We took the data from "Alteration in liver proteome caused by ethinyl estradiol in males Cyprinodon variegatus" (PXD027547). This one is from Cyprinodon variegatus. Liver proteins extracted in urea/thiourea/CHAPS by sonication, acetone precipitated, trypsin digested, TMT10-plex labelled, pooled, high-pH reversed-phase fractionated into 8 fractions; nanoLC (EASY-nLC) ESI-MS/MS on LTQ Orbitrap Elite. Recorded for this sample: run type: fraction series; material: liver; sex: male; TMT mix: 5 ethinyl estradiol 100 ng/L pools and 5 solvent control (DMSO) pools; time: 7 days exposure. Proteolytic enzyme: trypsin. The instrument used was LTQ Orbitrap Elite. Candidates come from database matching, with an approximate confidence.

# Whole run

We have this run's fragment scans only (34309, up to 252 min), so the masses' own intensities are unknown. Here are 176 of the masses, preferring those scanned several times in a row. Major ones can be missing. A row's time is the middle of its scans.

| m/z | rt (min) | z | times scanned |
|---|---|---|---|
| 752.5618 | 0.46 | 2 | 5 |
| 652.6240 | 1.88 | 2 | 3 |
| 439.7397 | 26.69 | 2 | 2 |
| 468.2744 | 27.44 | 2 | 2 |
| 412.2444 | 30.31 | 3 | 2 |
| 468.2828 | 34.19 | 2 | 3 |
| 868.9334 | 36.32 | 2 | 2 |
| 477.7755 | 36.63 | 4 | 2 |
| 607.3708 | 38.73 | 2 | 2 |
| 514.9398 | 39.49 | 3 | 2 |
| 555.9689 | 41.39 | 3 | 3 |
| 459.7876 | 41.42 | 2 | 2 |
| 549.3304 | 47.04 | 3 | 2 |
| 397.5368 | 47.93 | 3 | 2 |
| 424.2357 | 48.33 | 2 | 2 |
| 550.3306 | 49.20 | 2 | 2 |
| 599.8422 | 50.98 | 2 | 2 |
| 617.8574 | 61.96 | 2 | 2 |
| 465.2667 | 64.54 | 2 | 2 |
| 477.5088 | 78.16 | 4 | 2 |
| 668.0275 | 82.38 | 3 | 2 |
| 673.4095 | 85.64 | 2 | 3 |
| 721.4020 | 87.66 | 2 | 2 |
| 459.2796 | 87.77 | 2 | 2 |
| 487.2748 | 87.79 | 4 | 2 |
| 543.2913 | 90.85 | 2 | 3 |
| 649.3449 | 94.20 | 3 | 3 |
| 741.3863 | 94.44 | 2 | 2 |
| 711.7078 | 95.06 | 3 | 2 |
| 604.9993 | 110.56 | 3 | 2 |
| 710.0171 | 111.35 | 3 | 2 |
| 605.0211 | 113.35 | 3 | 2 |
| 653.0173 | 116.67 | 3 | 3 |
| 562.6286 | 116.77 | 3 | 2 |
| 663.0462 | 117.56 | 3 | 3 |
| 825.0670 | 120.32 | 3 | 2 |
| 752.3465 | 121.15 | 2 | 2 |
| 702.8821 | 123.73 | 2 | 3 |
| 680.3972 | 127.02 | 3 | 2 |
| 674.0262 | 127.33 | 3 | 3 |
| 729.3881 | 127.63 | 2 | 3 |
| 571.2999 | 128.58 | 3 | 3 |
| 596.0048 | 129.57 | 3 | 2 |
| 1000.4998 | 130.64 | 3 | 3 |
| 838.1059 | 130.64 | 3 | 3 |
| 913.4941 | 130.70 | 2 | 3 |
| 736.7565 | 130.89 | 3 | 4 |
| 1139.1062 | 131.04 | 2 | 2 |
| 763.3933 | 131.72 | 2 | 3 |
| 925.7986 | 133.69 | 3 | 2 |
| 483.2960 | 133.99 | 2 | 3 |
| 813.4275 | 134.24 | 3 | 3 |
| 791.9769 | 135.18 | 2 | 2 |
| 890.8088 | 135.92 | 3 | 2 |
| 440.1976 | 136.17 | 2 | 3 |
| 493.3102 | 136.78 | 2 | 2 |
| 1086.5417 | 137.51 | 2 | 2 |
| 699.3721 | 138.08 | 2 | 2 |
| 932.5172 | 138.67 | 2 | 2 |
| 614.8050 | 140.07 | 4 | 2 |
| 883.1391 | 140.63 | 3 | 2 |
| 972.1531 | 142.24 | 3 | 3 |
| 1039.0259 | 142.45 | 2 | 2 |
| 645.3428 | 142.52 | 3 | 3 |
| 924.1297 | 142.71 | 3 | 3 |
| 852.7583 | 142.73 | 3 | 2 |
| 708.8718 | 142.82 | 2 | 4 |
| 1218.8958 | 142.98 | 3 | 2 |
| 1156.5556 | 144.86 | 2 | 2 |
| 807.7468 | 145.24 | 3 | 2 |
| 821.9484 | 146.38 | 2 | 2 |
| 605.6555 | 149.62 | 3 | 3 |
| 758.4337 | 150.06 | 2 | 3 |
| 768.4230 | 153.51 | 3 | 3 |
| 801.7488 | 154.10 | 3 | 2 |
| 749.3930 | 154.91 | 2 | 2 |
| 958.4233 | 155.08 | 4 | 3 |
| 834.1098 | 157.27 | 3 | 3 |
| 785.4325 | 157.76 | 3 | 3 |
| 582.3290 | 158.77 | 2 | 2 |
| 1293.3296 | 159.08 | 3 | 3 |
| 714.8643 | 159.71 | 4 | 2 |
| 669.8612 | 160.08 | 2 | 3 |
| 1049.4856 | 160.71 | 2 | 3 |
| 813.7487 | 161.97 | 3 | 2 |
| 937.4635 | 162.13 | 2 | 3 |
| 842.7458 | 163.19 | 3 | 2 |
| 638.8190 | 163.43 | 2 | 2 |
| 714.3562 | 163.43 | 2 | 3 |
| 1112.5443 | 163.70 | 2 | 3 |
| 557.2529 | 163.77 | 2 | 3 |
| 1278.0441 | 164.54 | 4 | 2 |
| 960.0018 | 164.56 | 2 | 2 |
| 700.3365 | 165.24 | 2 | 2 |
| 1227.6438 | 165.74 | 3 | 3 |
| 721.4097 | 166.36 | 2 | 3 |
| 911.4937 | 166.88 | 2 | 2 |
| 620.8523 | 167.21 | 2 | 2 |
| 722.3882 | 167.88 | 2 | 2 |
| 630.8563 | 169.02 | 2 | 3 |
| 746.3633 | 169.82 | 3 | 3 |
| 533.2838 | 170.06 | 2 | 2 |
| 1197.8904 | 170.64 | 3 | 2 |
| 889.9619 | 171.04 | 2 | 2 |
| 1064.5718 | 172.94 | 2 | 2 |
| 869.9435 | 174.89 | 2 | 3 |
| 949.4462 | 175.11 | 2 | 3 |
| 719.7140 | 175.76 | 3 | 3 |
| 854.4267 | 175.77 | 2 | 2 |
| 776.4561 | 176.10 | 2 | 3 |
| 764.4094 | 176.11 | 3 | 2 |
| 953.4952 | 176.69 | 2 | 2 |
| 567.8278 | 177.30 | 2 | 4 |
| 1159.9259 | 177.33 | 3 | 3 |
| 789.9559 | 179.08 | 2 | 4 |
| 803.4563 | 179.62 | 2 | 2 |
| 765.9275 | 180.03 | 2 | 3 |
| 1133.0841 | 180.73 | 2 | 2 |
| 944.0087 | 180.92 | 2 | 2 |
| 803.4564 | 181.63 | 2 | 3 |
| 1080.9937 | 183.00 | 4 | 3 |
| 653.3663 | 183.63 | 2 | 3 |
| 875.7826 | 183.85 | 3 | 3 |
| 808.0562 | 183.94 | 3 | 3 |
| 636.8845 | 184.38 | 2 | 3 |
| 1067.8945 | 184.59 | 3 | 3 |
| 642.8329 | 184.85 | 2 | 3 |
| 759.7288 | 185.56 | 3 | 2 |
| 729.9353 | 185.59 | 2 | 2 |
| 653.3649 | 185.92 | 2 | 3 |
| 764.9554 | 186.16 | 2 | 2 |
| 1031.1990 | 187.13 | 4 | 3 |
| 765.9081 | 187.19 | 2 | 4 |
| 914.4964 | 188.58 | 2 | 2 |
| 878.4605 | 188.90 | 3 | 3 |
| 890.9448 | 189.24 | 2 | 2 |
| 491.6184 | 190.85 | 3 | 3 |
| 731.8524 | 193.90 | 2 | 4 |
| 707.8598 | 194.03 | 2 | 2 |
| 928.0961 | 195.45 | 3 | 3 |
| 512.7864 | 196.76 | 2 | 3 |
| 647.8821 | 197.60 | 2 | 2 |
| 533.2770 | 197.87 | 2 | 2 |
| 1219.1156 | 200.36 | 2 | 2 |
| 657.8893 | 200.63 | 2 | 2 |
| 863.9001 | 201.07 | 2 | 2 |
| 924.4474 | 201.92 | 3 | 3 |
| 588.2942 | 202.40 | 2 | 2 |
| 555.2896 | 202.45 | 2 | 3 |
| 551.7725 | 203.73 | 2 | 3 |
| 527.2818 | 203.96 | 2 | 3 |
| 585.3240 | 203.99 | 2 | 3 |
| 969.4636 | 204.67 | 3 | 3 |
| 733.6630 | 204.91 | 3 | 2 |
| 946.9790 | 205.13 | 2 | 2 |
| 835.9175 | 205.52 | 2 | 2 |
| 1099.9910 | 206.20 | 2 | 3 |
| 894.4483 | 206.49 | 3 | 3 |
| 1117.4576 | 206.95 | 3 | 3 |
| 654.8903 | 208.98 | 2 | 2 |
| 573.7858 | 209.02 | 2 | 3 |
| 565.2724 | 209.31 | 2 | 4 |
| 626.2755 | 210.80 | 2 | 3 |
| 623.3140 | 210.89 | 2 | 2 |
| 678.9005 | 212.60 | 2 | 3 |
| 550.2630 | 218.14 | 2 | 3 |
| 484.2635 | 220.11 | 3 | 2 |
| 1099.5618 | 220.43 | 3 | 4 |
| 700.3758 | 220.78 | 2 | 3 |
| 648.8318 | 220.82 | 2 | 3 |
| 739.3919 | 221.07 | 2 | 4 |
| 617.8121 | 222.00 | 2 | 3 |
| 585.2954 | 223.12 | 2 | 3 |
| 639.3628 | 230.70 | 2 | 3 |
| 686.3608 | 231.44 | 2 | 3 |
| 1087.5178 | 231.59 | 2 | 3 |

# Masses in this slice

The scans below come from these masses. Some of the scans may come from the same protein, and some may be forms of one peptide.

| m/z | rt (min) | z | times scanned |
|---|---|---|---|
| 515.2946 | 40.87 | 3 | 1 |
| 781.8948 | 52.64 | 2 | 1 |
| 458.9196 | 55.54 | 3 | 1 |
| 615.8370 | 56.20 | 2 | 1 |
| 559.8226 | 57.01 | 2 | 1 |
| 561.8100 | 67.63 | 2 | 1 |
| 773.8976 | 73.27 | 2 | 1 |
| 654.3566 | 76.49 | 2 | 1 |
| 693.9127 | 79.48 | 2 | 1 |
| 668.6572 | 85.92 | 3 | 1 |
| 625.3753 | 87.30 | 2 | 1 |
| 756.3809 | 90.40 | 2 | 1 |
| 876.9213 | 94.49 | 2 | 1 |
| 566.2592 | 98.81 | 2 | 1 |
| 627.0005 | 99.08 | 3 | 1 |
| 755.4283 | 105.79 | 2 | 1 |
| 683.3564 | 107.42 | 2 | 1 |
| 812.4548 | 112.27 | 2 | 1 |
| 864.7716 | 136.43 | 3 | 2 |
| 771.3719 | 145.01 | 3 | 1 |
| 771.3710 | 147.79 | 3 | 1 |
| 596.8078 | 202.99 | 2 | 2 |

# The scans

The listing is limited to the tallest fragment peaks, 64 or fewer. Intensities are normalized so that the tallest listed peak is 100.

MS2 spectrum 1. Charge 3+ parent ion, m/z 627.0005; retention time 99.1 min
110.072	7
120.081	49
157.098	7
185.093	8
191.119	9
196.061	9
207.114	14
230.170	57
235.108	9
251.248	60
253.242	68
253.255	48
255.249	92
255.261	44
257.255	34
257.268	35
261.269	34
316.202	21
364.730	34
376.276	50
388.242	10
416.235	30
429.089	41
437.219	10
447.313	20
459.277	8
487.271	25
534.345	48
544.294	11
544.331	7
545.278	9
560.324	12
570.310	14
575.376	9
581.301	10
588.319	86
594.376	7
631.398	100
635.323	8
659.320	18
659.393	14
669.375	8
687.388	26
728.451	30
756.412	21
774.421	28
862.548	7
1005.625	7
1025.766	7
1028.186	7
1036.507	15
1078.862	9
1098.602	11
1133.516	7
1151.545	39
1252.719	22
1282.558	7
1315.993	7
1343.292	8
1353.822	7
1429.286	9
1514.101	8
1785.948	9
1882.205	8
Plausible peptides:
  [+229.1629]-GEATVSFDDPPSAK[+229.1629] (99%)
From: RNA-binding protein FUS-like (A0A3Q2FN76)
Fragment matches:
m/z 631.398: y4
m/z 588.319: b4
m/z 230.170: cleaved tag
m/z 376.276: y1
m/z 120.081: imm F
m/z 534.345: y3
m/z 1151.545: b9
m/z 364.730: y5^2
m/z 416.235: b2
m/z 728.451: y5
m/z 774.421: b6
m/z 687.388: b5
m/z 487.271: b3
m/z 316.202: y4^2
m/z 756.412: b6-H2O
m/z 447.313: y2
m/z 1036.507: b8
m/z 659.393: a5
m/z 207.114: SF-CO internal
m/z 570.310: b4-H2O
m/z 560.324: a4
m/z 388.242: a2
m/z 235.108: SF internal
m/z 185.093: PS internal
m/z 669.375: b5-H2O
m/z 459.277: a3
m/z 157.098: PS-CO internal

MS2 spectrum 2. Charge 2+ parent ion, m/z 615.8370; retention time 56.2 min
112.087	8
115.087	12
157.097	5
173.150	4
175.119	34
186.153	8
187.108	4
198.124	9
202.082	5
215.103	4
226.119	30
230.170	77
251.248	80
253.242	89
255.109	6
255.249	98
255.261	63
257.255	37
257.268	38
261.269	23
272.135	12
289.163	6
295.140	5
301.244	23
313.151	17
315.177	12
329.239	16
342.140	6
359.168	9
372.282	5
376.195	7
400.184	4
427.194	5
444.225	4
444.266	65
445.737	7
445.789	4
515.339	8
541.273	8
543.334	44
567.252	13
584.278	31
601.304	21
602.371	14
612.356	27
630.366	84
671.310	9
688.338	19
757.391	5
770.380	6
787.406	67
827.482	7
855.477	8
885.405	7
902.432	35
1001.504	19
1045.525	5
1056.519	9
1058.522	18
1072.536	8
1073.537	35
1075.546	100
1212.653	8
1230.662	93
Plausible peptides:
  [+229.1629]-VDVSPQSNR (99%)
From: Aconitase 2, mitochondrial (A0A3Q2FJS2)
Fragment matches:
m/z 1230.662: prec
m/z 630.366: b4
m/z 230.170: cleaved tag
m/z 787.406: y7
m/z 444.266: b2
m/z 543.334: b3
m/z 902.432: y8
m/z 175.119: y1
m/z 584.278: y5-NH3
m/z 612.356: b4-H2O
m/z 301.244: a1
m/z 601.304: y5
m/z 688.338: y6
m/z 313.151: SPQ internal
m/z 329.239: b1
m/z 602.371: a4
m/z 272.135: y2-NH3
m/z 359.168: y3-NH3
m/z 671.310: y6-NH3
m/z 112.087: imm R-NH3
m/z 515.339: a3
m/z 855.477: b6
m/z 827.482: a6
m/z 885.405: y8-NH3
m/z 376.195: y3
m/z 770.380: y7-NH3
m/z 289.163: y2
m/z 295.140: SPQ-H2O internal
m/z 427.194: PQSN internal
m/z 400.184: SPQS internal

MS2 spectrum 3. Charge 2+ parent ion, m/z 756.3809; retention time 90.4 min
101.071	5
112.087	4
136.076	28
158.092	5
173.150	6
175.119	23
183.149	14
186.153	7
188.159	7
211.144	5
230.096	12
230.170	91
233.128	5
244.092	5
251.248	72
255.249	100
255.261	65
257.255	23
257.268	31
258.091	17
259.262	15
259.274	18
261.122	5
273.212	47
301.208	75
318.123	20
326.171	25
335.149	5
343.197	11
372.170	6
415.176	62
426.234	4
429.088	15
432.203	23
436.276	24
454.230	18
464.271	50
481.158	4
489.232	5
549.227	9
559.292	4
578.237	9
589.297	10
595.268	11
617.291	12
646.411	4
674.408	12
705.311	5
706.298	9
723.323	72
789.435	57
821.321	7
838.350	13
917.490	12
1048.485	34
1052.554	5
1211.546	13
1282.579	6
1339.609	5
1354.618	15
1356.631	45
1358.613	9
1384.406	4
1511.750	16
Plausible peptides:
  [+229.1629]-AYPIDQYPC[+57.0215]R (99%)
From: Urocanate hydratase (A0A3Q2CGQ3)
Fragment matches:
m/z 230.170: cleaved tag
m/z 301.208: b1
m/z 723.323: y5
m/z 415.176: y3-NH3
m/z 789.435: b5
m/z 464.271: b2
m/z 273.212: a1
m/z 1048.485: y8
m/z 136.076: imm Y
m/z 326.171: PID internal
m/z 436.276: a2
m/z 175.119: y1
m/z 432.203: y3
m/z 318.123: y2-NH3
m/z 454.230: PIDQ internal
m/z 258.091: PC[+57.0215] internal
m/z 1511.750: prec
m/z 183.149: PI-CO internal
m/z 1211.546: y9
m/z 838.350: y6
m/z 617.291: PIDQY internal
m/z 917.490: b6
m/z 230.096: PC[+57.0215]-CO internal
m/z 674.408: b4
m/z 595.268: y4
m/z 706.298: y5-NH3
m/z 578.237: y4-NH3
m/z 821.321: y6-NH3
m/z 211.144: PI internal
m/z 101.071: imm Q
m/z 489.232: YPID internal
m/z 158.092: y1-NH3
m/z 244.092: DQ internal
m/z 261.122: YP internal
m/z 233.128: YP-CO internal
m/z 335.149: y2
m/z 646.411: a4
m/z 112.087: imm R-NH3

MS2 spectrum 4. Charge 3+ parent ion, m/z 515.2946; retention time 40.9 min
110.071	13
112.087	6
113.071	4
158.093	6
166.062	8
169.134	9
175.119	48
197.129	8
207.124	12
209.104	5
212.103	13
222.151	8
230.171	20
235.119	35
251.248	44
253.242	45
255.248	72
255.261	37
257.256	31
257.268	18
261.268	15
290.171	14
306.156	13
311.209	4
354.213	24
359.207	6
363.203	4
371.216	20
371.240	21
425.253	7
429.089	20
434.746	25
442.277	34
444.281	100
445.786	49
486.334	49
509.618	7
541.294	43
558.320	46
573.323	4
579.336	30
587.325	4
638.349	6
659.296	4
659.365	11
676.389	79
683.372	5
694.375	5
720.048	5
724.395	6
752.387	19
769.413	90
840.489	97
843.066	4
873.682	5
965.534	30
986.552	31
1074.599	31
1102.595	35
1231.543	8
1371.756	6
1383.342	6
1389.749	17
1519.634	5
Plausible peptides:
  [+229.1629]-GRDPNVPHAPVR (99%)
From: Urocanate hydratase (A0A3Q2CGQ3)
Fragment matches:
m/z 769.413: b5
m/z 676.389: y6
m/z 175.119: y1
m/z 558.320: b3
m/z 541.294: b3-NH3
m/z 1102.595: b8
m/z 235.119: PH internal
m/z 442.277: y4
m/z 986.552: y9
m/z 1074.599: a8
m/z 579.336: y5
m/z 965.534: b7
m/z 434.746: b6^2
m/z 354.213: y3-NH3
m/z 371.240: y3
m/z 230.171: cleaved tag
m/z 752.387: b5-NH3
m/z 290.171: y5^2
m/z 306.156: PHA internal
m/z 110.071: imm H
m/z 212.103: PN internal
m/z 207.124: PH-CO internal
m/z 659.365: y6-NH3
m/z 169.134: VP-CO internal
m/z 197.129: VP internal
m/z 222.151: b2^2
m/z 425.253: y4-NH3
m/z 509.618: prec-NH3^3
m/z 112.087: imm R-NH3
m/z 158.093: y1-NH3
m/z 638.349: b4-NH3
m/z 209.104: HA internal
m/z 587.325: b9^2

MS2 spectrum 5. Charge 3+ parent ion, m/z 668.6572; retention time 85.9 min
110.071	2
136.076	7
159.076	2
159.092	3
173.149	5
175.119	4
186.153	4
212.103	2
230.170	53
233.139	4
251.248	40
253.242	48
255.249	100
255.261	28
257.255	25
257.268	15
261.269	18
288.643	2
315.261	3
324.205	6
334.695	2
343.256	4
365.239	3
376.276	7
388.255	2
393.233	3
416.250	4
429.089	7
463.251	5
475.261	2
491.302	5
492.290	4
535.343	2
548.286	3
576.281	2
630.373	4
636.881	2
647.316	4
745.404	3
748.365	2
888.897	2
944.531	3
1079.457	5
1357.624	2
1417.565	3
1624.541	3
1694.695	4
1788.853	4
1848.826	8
Plausible peptides:
  [+229.1629]-WC[+57.0215]ATTDDYDRDK[+229.1629] (90%)
From: 72 kDa type IV collagenase (A0A3Q2D9W6)
Fragment matches:
m/z 230.170: cleaved tag
m/z 376.276: y1
m/z 136.076: imm Y
m/z 324.205: y3^2
m/z 463.251: y5^2
m/z 491.302: y2
m/z 1079.457: b7
m/z 647.316: b3
m/z 630.373: y3-NH3
m/z 416.250: b1
m/z 745.404: y4-NH3
m/z 548.286: a2
m/z 159.092: imm W
m/z 388.255: a1
m/z 748.365: b4
m/z 576.281: b2

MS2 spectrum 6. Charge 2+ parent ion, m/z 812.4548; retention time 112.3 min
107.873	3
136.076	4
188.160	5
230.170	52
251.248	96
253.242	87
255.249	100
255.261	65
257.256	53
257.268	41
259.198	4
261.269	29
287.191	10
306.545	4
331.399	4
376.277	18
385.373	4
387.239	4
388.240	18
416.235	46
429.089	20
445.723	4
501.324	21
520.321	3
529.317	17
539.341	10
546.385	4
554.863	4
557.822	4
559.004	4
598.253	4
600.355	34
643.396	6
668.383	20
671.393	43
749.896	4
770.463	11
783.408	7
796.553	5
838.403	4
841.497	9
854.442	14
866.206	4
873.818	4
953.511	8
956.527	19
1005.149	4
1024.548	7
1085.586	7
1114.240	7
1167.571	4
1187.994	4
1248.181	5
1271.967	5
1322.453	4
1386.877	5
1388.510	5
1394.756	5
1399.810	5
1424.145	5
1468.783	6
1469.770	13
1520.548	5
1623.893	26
Plausible peptides:
  [+229.1629]-GEIAAVADEYK[+229.1629] (99%)
From: Aconitase 2, mitochondrial (A0A3Q2FJS2)
Fragment matches:
m/z 230.170: cleaved tag
m/z 416.235: b2
m/z 671.393: b5
m/z 600.355: b4
m/z 1623.893: prec
m/z 501.324: a3
m/z 668.383: y3
m/z 956.527: b8
m/z 388.240: a2
m/z 376.277: y1
m/z 529.317: b3
m/z 854.442: y5
m/z 770.463: b6
m/z 539.341: y2
m/z 287.191: b1
m/z 841.497: b7
m/z 953.511: y6
m/z 783.408: y4
m/z 1024.548: y7
m/z 643.396: a5
m/z 259.198: a1
m/z 136.076: imm Y

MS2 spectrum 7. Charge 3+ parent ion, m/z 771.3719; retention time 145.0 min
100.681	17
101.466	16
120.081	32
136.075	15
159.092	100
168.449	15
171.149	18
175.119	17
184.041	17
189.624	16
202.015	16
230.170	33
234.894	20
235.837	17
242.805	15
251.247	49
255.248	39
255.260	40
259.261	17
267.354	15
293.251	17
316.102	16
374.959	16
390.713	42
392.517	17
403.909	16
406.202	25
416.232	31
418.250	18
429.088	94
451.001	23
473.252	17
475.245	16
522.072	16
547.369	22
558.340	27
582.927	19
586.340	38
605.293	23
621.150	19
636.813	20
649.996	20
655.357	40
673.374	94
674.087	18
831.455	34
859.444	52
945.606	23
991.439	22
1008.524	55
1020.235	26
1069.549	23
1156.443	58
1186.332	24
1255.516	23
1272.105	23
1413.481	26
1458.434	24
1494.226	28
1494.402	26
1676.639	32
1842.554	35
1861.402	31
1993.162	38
Plausible peptides:
  [+229.1629]-AN[+0.9840]GLSWVVVGDDNYGEGSSR (90%)
From: Aconitase 2, mitochondrial (A0A3Q2FJS2)
Fragment matches:
m/z 159.092: imm W
m/z 673.374: b5
m/z 1156.443: y11
m/z 859.444: b6
m/z 655.357: b5-H2O
m/z 586.340: b4
m/z 831.455: a6
m/z 230.170: cleaved tag
m/z 416.232: b2
m/z 558.340: a4
m/z 406.202: y4
m/z 1255.516: y12
m/z 175.119: y1
m/z 473.252: b3
m/z 136.075: imm Y

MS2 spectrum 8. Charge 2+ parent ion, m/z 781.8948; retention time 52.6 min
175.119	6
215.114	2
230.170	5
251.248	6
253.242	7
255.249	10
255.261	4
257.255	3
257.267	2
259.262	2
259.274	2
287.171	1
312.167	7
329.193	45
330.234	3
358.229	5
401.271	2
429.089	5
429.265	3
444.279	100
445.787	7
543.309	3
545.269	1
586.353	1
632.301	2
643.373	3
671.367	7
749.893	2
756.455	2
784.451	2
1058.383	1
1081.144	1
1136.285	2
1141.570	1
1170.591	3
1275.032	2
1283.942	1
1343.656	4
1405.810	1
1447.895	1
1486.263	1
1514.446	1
Plausible peptides:
  [+229.1629]-QANQLM[+15.9949]STDPGR (99%)
From: Urocanate hydratase (A0A3Q2CGQ3)
Fragment matches:
m/z 329.193: y3
m/z 312.167: y3-NH3
m/z 671.367: b4
m/z 175.119: y1
m/z 358.229: b1
m/z 230.170: cleaved tag
m/z 1170.591: b9-CH4SO
m/z 643.373: a4
m/z 543.309: b3
m/z 429.265: b2
m/z 330.234: a1
m/z 784.451: b5
m/z 756.455: a5
m/z 749.893: prec-CH4SO^2
m/z 401.271: a2
m/z 215.114: y2-NH3
m/z 632.301: y6
m/z 545.269: y5

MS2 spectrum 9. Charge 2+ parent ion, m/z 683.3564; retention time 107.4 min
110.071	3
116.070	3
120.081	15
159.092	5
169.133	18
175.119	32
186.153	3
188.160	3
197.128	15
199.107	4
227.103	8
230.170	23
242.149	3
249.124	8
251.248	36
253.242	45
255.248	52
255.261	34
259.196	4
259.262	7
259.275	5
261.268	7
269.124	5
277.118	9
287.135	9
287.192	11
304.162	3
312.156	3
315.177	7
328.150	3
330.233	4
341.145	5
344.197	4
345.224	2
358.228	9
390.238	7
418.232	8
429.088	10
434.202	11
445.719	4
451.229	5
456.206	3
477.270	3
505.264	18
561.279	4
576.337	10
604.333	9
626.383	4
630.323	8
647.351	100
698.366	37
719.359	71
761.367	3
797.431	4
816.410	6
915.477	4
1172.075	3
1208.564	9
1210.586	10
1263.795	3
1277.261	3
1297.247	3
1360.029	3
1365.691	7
Plausible peptides:
  [+229.1629]-GMSVDPVFER (99%)
From: Zgc:152951 (A0A3Q2CS78)
Fragment matches:
m/z 647.351: y5
m/z 719.359: b5
m/z 175.119: y1
m/z 230.170: cleaved tag
m/z 169.133: PV-CO internal
m/z 505.264: b3
m/z 197.128: PV internal
m/z 120.081: imm F
m/z 434.202: y3-NH3
m/z 287.192: b1
m/z 576.337: a4
m/z 277.118: FE internal
m/z 604.333: b4
m/z 287.135: y2-NH3
m/z 249.124: FE-CO internal
m/z 418.232: b2
m/z 630.323: y5-NH3
m/z 390.238: a2
m/z 315.177: y5-H2O^2
m/z 816.410: b6
m/z 451.229: y3
m/z 259.196: a1
m/z 915.477: b7
m/z 344.197: PVF internal
m/z 477.270: a3
m/z 304.162: y2
m/z 312.156: VDP internal

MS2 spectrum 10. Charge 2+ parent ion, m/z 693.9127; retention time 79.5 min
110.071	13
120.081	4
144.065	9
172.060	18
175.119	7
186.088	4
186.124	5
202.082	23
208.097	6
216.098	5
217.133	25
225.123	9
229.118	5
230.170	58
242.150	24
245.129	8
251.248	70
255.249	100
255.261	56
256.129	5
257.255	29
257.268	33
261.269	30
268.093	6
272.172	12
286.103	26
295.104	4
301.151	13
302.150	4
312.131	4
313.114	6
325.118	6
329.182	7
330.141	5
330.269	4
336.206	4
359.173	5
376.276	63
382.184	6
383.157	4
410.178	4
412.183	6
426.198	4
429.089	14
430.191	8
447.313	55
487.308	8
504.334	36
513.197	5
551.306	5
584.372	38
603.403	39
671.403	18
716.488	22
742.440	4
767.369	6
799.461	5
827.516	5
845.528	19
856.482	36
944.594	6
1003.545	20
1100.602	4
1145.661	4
Plausible peptides:
  LQSNVEIVQK[+229.1629] (99%)
From: Aconitase 2, mitochondrial (A0A3Q2FJS2)
Fragment matches:
m/z 376.276: y1
m/z 230.170: cleaved tag
m/z 603.403: y3
m/z 504.334: y2
m/z 242.150: b2
m/z 716.488: y4
m/z 845.528: y5
m/z 301.151: SNV internal
m/z 225.123: b2-NH3
m/z 430.191: SNVE internal
m/z 487.308: y2-NH3
m/z 329.182: b3
m/z 944.594: y6
m/z 827.516: y5-H2O
m/z 330.141: QSN internal
m/z 312.131: QSN-H2O internal
m/z 426.198: b4-NH3

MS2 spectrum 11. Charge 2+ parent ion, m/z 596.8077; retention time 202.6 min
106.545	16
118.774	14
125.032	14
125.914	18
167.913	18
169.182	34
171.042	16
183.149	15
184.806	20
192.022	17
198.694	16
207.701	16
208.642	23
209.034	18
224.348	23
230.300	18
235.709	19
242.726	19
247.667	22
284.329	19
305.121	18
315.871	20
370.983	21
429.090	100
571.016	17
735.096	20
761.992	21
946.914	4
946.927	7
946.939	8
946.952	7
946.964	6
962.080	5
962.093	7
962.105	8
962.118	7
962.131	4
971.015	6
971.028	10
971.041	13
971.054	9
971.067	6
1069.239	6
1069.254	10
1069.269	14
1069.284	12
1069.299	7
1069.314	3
Plausible peptides: no reliable match

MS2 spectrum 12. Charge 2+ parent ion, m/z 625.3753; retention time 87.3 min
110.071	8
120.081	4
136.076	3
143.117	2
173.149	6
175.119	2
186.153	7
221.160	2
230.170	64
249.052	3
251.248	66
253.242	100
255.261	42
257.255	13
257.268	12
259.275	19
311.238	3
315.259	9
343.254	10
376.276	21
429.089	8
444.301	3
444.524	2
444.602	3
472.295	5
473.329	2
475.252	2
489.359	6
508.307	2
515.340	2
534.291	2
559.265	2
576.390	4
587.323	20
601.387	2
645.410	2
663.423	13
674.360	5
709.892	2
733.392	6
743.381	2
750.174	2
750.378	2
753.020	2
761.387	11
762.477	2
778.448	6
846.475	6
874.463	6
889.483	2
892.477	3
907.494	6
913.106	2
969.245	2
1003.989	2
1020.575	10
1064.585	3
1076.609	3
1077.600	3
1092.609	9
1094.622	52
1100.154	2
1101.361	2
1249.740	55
Plausible peptides:
  [+229.1629]-LEDSSLK[+229.1629] (99%)
From: 72 kDa type IV collagenase (A0A3Q2D9W6)
Fragment matches:
m/z 230.170: cleaved tag
m/z 1249.740: prec
m/z 376.276: y1
m/z 587.323: b3
m/z 663.423: y4
m/z 761.387: b5
m/z 343.254: b1
m/z 315.259: a1
m/z 846.475: a6
m/z 733.392: a5
m/z 907.494: y6
m/z 874.463: b6
m/z 778.448: y5
m/z 489.359: y2
m/z 472.295: b2
m/z 674.360: b4
m/z 576.390: y3
m/z 444.301: a2
m/z 743.381: b5-H2O
m/z 889.483: y6-H2O
m/z 645.410: y4-H2O

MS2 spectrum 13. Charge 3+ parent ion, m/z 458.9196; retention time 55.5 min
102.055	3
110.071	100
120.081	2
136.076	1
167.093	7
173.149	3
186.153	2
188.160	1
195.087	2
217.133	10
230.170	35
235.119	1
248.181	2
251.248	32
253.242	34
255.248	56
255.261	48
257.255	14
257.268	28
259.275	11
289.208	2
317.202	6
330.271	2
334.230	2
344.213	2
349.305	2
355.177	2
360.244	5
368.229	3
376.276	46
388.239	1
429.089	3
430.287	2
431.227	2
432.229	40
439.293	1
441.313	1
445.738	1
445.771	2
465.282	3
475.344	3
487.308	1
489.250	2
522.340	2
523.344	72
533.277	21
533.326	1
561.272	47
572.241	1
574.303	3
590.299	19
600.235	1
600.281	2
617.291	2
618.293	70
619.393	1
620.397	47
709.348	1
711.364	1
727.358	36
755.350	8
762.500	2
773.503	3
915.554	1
Plausible peptides:
  [+229.1629]-SDEGHPFK[+229.1629] (99%)
From: Reticulon (A0A3Q2DR93)
Fragment matches:
m/z 110.071: imm H
m/z 523.344: y2
m/z 618.293: b4
m/z 620.397: y3
m/z 561.272: b3
m/z 376.276: y1
m/z 432.229: b2
m/z 727.358: a5
m/z 230.170: cleaved tag
m/z 533.277: a3
m/z 590.299: a4
m/z 755.350: b5
m/z 167.093: GH-CO internal
m/z 317.202: b1
m/z 102.055: imm E
m/z 289.208: a1
m/z 195.087: GH internal
m/z 120.081: imm F
m/z 600.281: b4-H2O
m/z 235.119: HP internal

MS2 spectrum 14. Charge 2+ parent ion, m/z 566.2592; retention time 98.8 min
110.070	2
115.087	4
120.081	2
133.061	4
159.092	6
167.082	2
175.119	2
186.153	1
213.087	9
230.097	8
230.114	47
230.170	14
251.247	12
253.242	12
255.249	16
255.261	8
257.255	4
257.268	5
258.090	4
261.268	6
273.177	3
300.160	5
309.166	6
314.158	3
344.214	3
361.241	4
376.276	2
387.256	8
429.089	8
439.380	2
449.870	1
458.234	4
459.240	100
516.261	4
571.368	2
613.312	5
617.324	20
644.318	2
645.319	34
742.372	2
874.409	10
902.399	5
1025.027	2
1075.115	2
Plausible peptides:
  [+229.1629]-GGDWPC[+57.0215]PN (99%)
From: RNA-binding protein FUS-like (A0A3Q2FN76)
Fragment matches:
m/z 459.240: b3
m/z 230.114: y2
m/z 645.319: b4
m/z 617.324: a4
m/z 230.170: cleaved tag
m/z 874.409: a6
m/z 213.087: y2-NH3
m/z 230.097: PC[+57.0215]-CO internal
m/z 159.092: imm W
m/z 902.399: b6
m/z 133.061: y1
m/z 258.090: PC[+57.0215] internal
m/z 344.214: b2
m/z 742.372: b5

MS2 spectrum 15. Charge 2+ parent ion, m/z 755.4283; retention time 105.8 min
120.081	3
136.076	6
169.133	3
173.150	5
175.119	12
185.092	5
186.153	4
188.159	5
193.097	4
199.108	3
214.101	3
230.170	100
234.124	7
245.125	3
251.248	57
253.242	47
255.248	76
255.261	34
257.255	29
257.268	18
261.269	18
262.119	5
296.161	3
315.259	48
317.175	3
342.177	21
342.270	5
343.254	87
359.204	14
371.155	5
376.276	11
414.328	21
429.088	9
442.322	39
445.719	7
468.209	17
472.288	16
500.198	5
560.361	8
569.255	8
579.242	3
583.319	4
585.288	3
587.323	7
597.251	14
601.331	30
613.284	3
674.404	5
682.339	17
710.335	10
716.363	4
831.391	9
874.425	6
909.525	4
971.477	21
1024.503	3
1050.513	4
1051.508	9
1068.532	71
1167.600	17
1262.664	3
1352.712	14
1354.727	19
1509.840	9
Plausible peptides:
  [+229.1629]-LVPPTGDELPSR (99%)
From: Aconitase 2, mitochondrial (A0A3Q2FJS2)
Fragment matches:
m/z 230.170: cleaved tag
m/z 343.254: b1
m/z 1068.532: y10
m/z 315.259: a1
m/z 442.322: b2
m/z 601.331: y5
m/z 414.328: a2
m/z 971.477: y9
m/z 342.177: y3-NH3
m/z 1167.600: y11
m/z 468.209: PPTGD internal
m/z 472.288: y4
m/z 597.251: PPTGDE internal
m/z 359.204: y3
m/z 175.119: y1
m/z 1509.840: prec
m/z 1051.508: y10-NH3
m/z 874.425: y8
m/z 500.198: PTGDE internal
m/z 185.092: PS internal
m/z 371.155: PTGD internal
m/z 583.319: y5-H2O
m/z 1050.513: y10-H2O
m/z 909.525: b7
m/z 716.363: y6
m/z 199.108: PT internal
m/z 613.284: PTGDEL internal
m/z 245.125: y2-NH3
m/z 296.161: PPT internal

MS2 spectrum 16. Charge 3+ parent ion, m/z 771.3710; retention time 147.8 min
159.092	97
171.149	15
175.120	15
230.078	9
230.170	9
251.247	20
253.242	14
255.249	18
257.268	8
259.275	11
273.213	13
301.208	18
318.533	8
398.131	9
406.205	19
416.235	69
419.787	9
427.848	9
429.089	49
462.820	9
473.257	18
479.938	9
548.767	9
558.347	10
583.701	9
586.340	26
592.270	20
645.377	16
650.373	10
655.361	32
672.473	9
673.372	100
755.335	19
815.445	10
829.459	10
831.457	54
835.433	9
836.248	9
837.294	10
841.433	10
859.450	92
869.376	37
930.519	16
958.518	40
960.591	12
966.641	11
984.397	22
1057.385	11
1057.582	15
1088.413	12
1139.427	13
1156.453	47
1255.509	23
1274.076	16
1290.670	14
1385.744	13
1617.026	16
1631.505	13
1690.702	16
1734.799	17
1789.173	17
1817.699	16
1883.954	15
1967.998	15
Same precursor as scan 7, but 3 min later. The peaks in common include scan 7's b3, b4, b5, b6, y1, y4, y11 and y12.
Plausible peptides:
  [+229.1629]-AN[+0.9840]GLSWVVVGDDNYGEGSSR (99%)
From: Aconitase 2, mitochondrial (A0A3Q2FJS2)
Fragment matches:
m/z 673.372: b5
m/z 159.092: imm W
m/z 859.450: b6
m/z 416.235: b2
m/z 831.457: a6
m/z 1156.453: y11
m/z 958.518: b7
m/z 869.376: y8
m/z 655.361: b5-H2O
m/z 586.340: b4
m/z 1255.509: y12
m/z 984.397: y9
m/z 592.270: y6
m/z 755.335: y7
m/z 406.205: y4
m/z 473.257: b3
m/z 301.208: b1
m/z 930.519: a7
m/z 645.377: a5
m/z 175.120: y1
m/z 1057.582: b8
m/z 273.213: a1
m/z 1139.427: y11-NH3
m/z 558.347: a4
m/z 841.433: b6-H2O
m/z 230.170: cleaved tag
m/z 230.078: DN internal

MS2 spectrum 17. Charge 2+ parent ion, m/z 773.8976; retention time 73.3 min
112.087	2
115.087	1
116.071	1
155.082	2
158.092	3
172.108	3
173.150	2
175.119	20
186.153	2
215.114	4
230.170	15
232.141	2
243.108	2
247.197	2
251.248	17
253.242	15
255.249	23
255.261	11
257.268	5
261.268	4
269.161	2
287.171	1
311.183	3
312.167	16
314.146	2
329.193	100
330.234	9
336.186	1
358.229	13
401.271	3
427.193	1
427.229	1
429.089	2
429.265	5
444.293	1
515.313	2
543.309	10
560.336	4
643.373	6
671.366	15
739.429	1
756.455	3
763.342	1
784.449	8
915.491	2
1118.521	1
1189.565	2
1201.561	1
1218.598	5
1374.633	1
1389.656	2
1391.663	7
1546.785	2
Against scan 8, this peptide measures about 15.99 Da lighter. Recurring here: that scan's b1, b2, b3, b4, b5, y1 and y3.
Plausible peptides:
  [+229.1629]-QANQLMSTDPGR (99%)
From: Urocanate hydratase (A0A3Q2CGQ3)
Fragment matches:
m/z 329.193: y3
m/z 175.119: y1
m/z 312.167: y3-NH3
m/z 671.366: b4
m/z 230.170: cleaved tag
m/z 358.229: b1
m/z 543.309: b3
m/z 330.234: a1
m/z 784.449: b5
m/z 643.373: a4
m/z 429.265: b2
m/z 1218.598: b9
m/z 215.114: y2-NH3
m/z 756.455: a5
m/z 158.092: y1-NH3
m/z 401.271: a2
m/z 311.183: y3-H2O
m/z 314.146: ANQ internal
m/z 1546.785: prec
m/z 915.491: b6
m/z 155.082: PG internal
m/z 1189.565: y11
m/z 112.087: imm R-NH3
m/z 515.313: a3
m/z 232.141: y2
m/z 243.108: NQ internal
m/z 1118.521: y10
m/z 427.193: y4-NH3
m/z 1201.561: b9-NH3
m/z 763.342: y7
m/z 427.229: ANQL internal

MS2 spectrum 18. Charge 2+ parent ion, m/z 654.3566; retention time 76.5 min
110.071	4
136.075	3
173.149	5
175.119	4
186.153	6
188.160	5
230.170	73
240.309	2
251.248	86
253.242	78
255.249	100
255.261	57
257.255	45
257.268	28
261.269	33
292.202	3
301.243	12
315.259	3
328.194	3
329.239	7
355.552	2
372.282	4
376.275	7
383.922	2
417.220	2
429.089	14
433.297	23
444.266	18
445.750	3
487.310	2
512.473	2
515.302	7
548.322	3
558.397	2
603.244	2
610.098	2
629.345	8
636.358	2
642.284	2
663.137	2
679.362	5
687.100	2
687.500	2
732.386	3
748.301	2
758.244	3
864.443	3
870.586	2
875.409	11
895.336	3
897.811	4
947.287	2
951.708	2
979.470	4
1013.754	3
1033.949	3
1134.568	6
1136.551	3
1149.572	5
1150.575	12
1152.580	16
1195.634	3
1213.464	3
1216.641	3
Plausible peptides:
  [+229.1629]-VDANMDGK[+229.1629] (90%)
From: S100 calcium binding protein U (A0A3Q2EBL7)
Fragment matches:
m/z 230.170: cleaved tag
m/z 433.297: y2
m/z 444.266: b2
m/z 301.243: a1
m/z 875.409: b6
m/z 629.345: b4
m/z 515.302: b3
m/z 329.239: b1
m/z 376.275: y1
m/z 679.362: y4
m/z 979.470: y7
m/z 864.443: y6
m/z 548.322: y3
m/z 487.310: a3

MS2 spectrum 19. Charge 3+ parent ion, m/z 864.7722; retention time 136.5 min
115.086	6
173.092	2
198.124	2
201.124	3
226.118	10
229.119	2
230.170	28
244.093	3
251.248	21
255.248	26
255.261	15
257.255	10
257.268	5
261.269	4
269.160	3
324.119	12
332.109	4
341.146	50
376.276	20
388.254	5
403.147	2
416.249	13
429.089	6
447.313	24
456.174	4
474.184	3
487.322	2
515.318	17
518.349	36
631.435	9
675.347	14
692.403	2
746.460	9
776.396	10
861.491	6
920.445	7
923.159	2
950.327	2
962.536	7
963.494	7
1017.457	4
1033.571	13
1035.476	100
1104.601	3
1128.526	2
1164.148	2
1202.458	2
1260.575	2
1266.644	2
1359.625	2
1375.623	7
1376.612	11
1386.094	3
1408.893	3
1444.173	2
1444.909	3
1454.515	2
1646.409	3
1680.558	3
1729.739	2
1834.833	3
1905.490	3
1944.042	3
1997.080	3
Plausible peptides:
  [+229.1629]-WVC[+57.0215]TSGDPQDLAATDDIAAK[+229.1629] (99%)
From: Urocanate hydratase (A0A3Q2CGQ3)
Fragment matches:
m/z 1035.476: b7
m/z 341.146: DPQ internal
m/z 518.349: y3
m/z 230.170: cleaved tag
m/z 447.313: y2
m/z 376.276: y1
m/z 515.318: b2
m/z 675.347: b3
m/z 416.249: b1
m/z 1033.571: y8
m/z 226.118: PQ internal
m/z 776.396: b4
m/z 631.435: y4
m/z 746.460: y5
m/z 962.536: y7
m/z 1375.623: b10
m/z 920.445: b6
m/z 861.491: y6
m/z 388.254: a1
m/z 456.174: DPQD internal
m/z 1017.457: b7-H2O
m/z 332.109: TDD internal
m/z 201.124: DL-CO internal
m/z 1104.601: y9
m/z 244.093: QD internal
m/z 198.124: PQ-CO internal
m/z 487.322: a2
m/z 403.147: ATDD internal
m/z 229.119: DL internal
m/z 173.092: AT internal

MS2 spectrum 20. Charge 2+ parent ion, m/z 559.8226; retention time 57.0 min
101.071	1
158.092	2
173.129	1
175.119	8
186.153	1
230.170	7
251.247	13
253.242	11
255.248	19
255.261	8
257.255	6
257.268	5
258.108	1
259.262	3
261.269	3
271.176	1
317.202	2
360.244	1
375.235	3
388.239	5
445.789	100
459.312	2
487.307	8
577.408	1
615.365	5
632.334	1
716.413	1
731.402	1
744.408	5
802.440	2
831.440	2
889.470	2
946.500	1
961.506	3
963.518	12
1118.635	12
Plausible peptides:
  [+229.1629]-SAVQESLR (99%)
From: Urocanate hydratase (A0A3Q2CGQ3)
Fragment matches:
m/z 1118.635: prec
m/z 175.119: y1
m/z 487.307: b3
m/z 230.170: cleaved tag
m/z 615.365: b4
m/z 388.239: b2
m/z 744.408: b5
m/z 375.235: y3
m/z 802.440: y7
m/z 158.092: y1-NH3
m/z 831.440: b6
m/z 317.202: b1
m/z 459.312: a3
m/z 716.413: a5
m/z 731.402: y6
m/z 271.176: y2-NH3
m/z 101.071: imm Q
m/z 632.334: y5
m/z 360.244: a2

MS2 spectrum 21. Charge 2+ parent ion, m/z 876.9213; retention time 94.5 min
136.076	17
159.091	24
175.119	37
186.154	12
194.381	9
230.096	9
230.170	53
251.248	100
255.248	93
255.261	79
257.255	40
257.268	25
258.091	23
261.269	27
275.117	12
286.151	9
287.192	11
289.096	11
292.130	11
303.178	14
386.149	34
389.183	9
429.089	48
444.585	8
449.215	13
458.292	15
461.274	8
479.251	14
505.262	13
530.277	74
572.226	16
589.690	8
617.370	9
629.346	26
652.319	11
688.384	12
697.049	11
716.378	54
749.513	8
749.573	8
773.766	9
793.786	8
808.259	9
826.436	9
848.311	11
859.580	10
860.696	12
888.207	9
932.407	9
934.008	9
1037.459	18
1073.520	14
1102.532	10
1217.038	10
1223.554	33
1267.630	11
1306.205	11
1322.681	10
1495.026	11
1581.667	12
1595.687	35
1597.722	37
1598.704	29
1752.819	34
Plausible peptides:
  [+229.1629]-GQDVSPC[+57.0215]QWYQR (99%)
From: Cytochrome c oxidase subunit 6B1 (A0A3Q2C6P7)
Fragment matches:
m/z 530.277: b3
m/z 716.378: b5
m/z 230.170: cleaved tag
m/z 175.119: y1
m/z 386.149: PC[+57.0215]Q internal
m/z 1223.554: y9
m/z 629.346: b4
m/z 159.091: imm W
m/z 1037.459: y7
m/z 136.076: imm Y
m/z 572.226: PC[+57.0215]QW internal
m/z 303.178: y2
m/z 449.215: y3-NH3
m/z 688.384: a5
m/z 287.192: b1
m/z 652.319: y4
m/z 286.151: y2-NH3

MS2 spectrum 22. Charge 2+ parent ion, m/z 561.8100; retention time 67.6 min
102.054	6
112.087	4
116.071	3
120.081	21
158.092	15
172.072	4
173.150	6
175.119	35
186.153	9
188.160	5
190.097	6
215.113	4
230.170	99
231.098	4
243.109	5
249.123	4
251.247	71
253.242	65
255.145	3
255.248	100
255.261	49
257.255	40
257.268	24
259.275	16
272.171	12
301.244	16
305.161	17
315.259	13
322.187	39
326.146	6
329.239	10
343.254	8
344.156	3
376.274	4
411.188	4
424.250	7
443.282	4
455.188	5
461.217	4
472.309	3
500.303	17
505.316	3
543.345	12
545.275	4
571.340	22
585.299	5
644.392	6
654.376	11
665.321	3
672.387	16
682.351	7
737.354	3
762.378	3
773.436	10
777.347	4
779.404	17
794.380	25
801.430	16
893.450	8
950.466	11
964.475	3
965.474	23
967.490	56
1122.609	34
Plausible peptides:
  [+229.1629]-VGGGATEFR (99%)
From: Urocanate hydratase (A0A3Q2CGQ3)
Fragment matches:
m/z 230.170: cleaved tag
m/z 322.187: y2
m/z 175.119: y1
m/z 1122.609: prec
m/z 794.380: y8
m/z 571.340: b5
m/z 120.081: imm F
m/z 500.303: b4
m/z 305.161: y2-NH3
m/z 672.387: b6
m/z 801.430: b7
m/z 301.244: a1
m/z 158.092: y1-NH3
m/z 543.345: a5
m/z 654.376: b6-H2O
m/z 329.239: b1
m/z 773.436: a7
m/z 102.054: imm E
m/z 644.392: a6
m/z 243.109: GGGA internal
m/z 443.282: b3
m/z 777.347: y8-NH3
m/z 172.072: GGG internal
m/z 112.087: imm R-NH3
m/z 472.309: a4
m/z 737.354: y7

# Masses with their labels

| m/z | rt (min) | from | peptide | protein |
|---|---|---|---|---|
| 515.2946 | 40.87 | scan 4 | [+229.1629]-GRDPNVPHAPVR | Urocanate hydratase (A0A3Q2CGQ3) |
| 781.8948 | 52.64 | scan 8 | [+229.1629]-QANQLM[+15.9949]STDPGR | Urocanate hydratase (A0A3Q2CGQ3) |
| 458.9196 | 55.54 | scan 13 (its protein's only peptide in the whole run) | [+229.1629]-SDEGHPFK[+229.1629] | Reticulon (A0A3Q2DR93) (rests on one peptide) |
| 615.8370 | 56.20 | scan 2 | [+229.1629]-VDVSPQSNR | Aconitase 2, mitochondrial (A0A3Q2FJS2) |
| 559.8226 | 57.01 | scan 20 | [+229.1629]-SAVQESLR | Urocanate hydratase (A0A3Q2CGQ3) |
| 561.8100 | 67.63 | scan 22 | [+229.1629]-VGGGATEFR | Urocanate hydratase (A0A3Q2CGQ3) |
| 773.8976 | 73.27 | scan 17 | [+229.1629]-QANQLMSTDPGR | Urocanate hydratase (A0A3Q2CGQ3) |
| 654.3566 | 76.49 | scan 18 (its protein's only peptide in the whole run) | [+229.1629]-VDANMDGK[+229.1629] | S100 calcium binding protein U (A0A3Q2EBL7) (rests on one peptide) |
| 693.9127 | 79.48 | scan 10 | LQSNVEIVQK[+229.1629] | Aconitase 2, mitochondrial (A0A3Q2FJS2) |
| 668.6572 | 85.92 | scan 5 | [+229.1629]-WC[+57.0215]ATTDDYDRDK[+229.1629] | 72 kDa type IV collagenase (A0A3Q2D9W6) |
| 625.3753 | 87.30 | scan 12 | [+229.1629]-LEDSSLK[+229.1629] | 72 kDa type IV collagenase (A0A3Q2D9W6) |
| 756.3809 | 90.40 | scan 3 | [+229.1629]-AYPIDQYPC[+57.0215]R | Urocanate hydratase (A0A3Q2CGQ3) |
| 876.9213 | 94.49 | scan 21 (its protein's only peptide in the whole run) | [+229.1629]-GQDVSPC[+57.0215]QWYQR | Cytochrome c oxidase subunit 6B1 (A0A3Q2C6P7) (rests on one peptide) |
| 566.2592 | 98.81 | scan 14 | [+229.1629]-GGDWPC[+57.0215]PN | RNA-binding protein FUS-like (A0A3Q2FN76) |
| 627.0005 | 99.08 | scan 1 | [+229.1629]-GEATVSFDDPPSAK[+229.1629] | RNA-binding protein FUS-like (A0A3Q2FN76) |
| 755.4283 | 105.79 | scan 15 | [+229.1629]-LVPPTGDELPSR | Aconitase 2, mitochondrial (A0A3Q2FJS2) |
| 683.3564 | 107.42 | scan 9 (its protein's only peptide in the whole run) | [+229.1629]-GMSVDPVFER | Zgc:152951 (A0A3Q2CS78) (rests on one peptide) |
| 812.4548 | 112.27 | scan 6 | [+229.1629]-GEIAAVADEYK[+229.1629] | Aconitase 2, mitochondrial (A0A3Q2FJS2) |
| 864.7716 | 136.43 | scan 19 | [+229.1629]-WVC[+57.0215]TSGDPQDLAATDDIAAK[+229.1629] | Urocanate hydratase (A0A3Q2CGQ3) |
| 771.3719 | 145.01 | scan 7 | [+229.1629]-AN[+0.9840]GLSWVVVGDDNYGEGSSR | Aconitase 2, mitochondrial (A0A3Q2FJS2) |
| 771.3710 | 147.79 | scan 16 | [+229.1629]-AN[+0.9840]GLSWVVVGDDNYGEGSSR | Aconitase 2, mitochondrial (A0A3Q2FJS2) |
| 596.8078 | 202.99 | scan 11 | no label | - |

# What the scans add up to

- Scans 1 and 14: 2 peptides of RNA-binding protein FUS-like (A0A3Q2FN76). These scans cover residues 279-292 and 348-355 of its 478 residues.
- Scans 2, 6, 7, 10, 15 and 16: 5 peptides of Aconitase 2, mitochondrial (A0A3Q2FJS2). These scans cover residues 41-50, 306-316, 488-499, 520-528 and 616-635 of its 744 residues.
- Scans 3, 4, 8, 17, 19, 20 and 22: 6 peptides of Urocanate hydratase (A0A3Q2CGQ3). These scans cover residues 21-32, 87-96, 363-374, 377-384, 421-429 and 451-470 of its 675 residues.
- Scans 5 and 12: 2 peptides of 72 kDa type IV collagenase (A0A3Q2D9W6). These scans cover residues 316-327 and 637-643 of its 657 residues.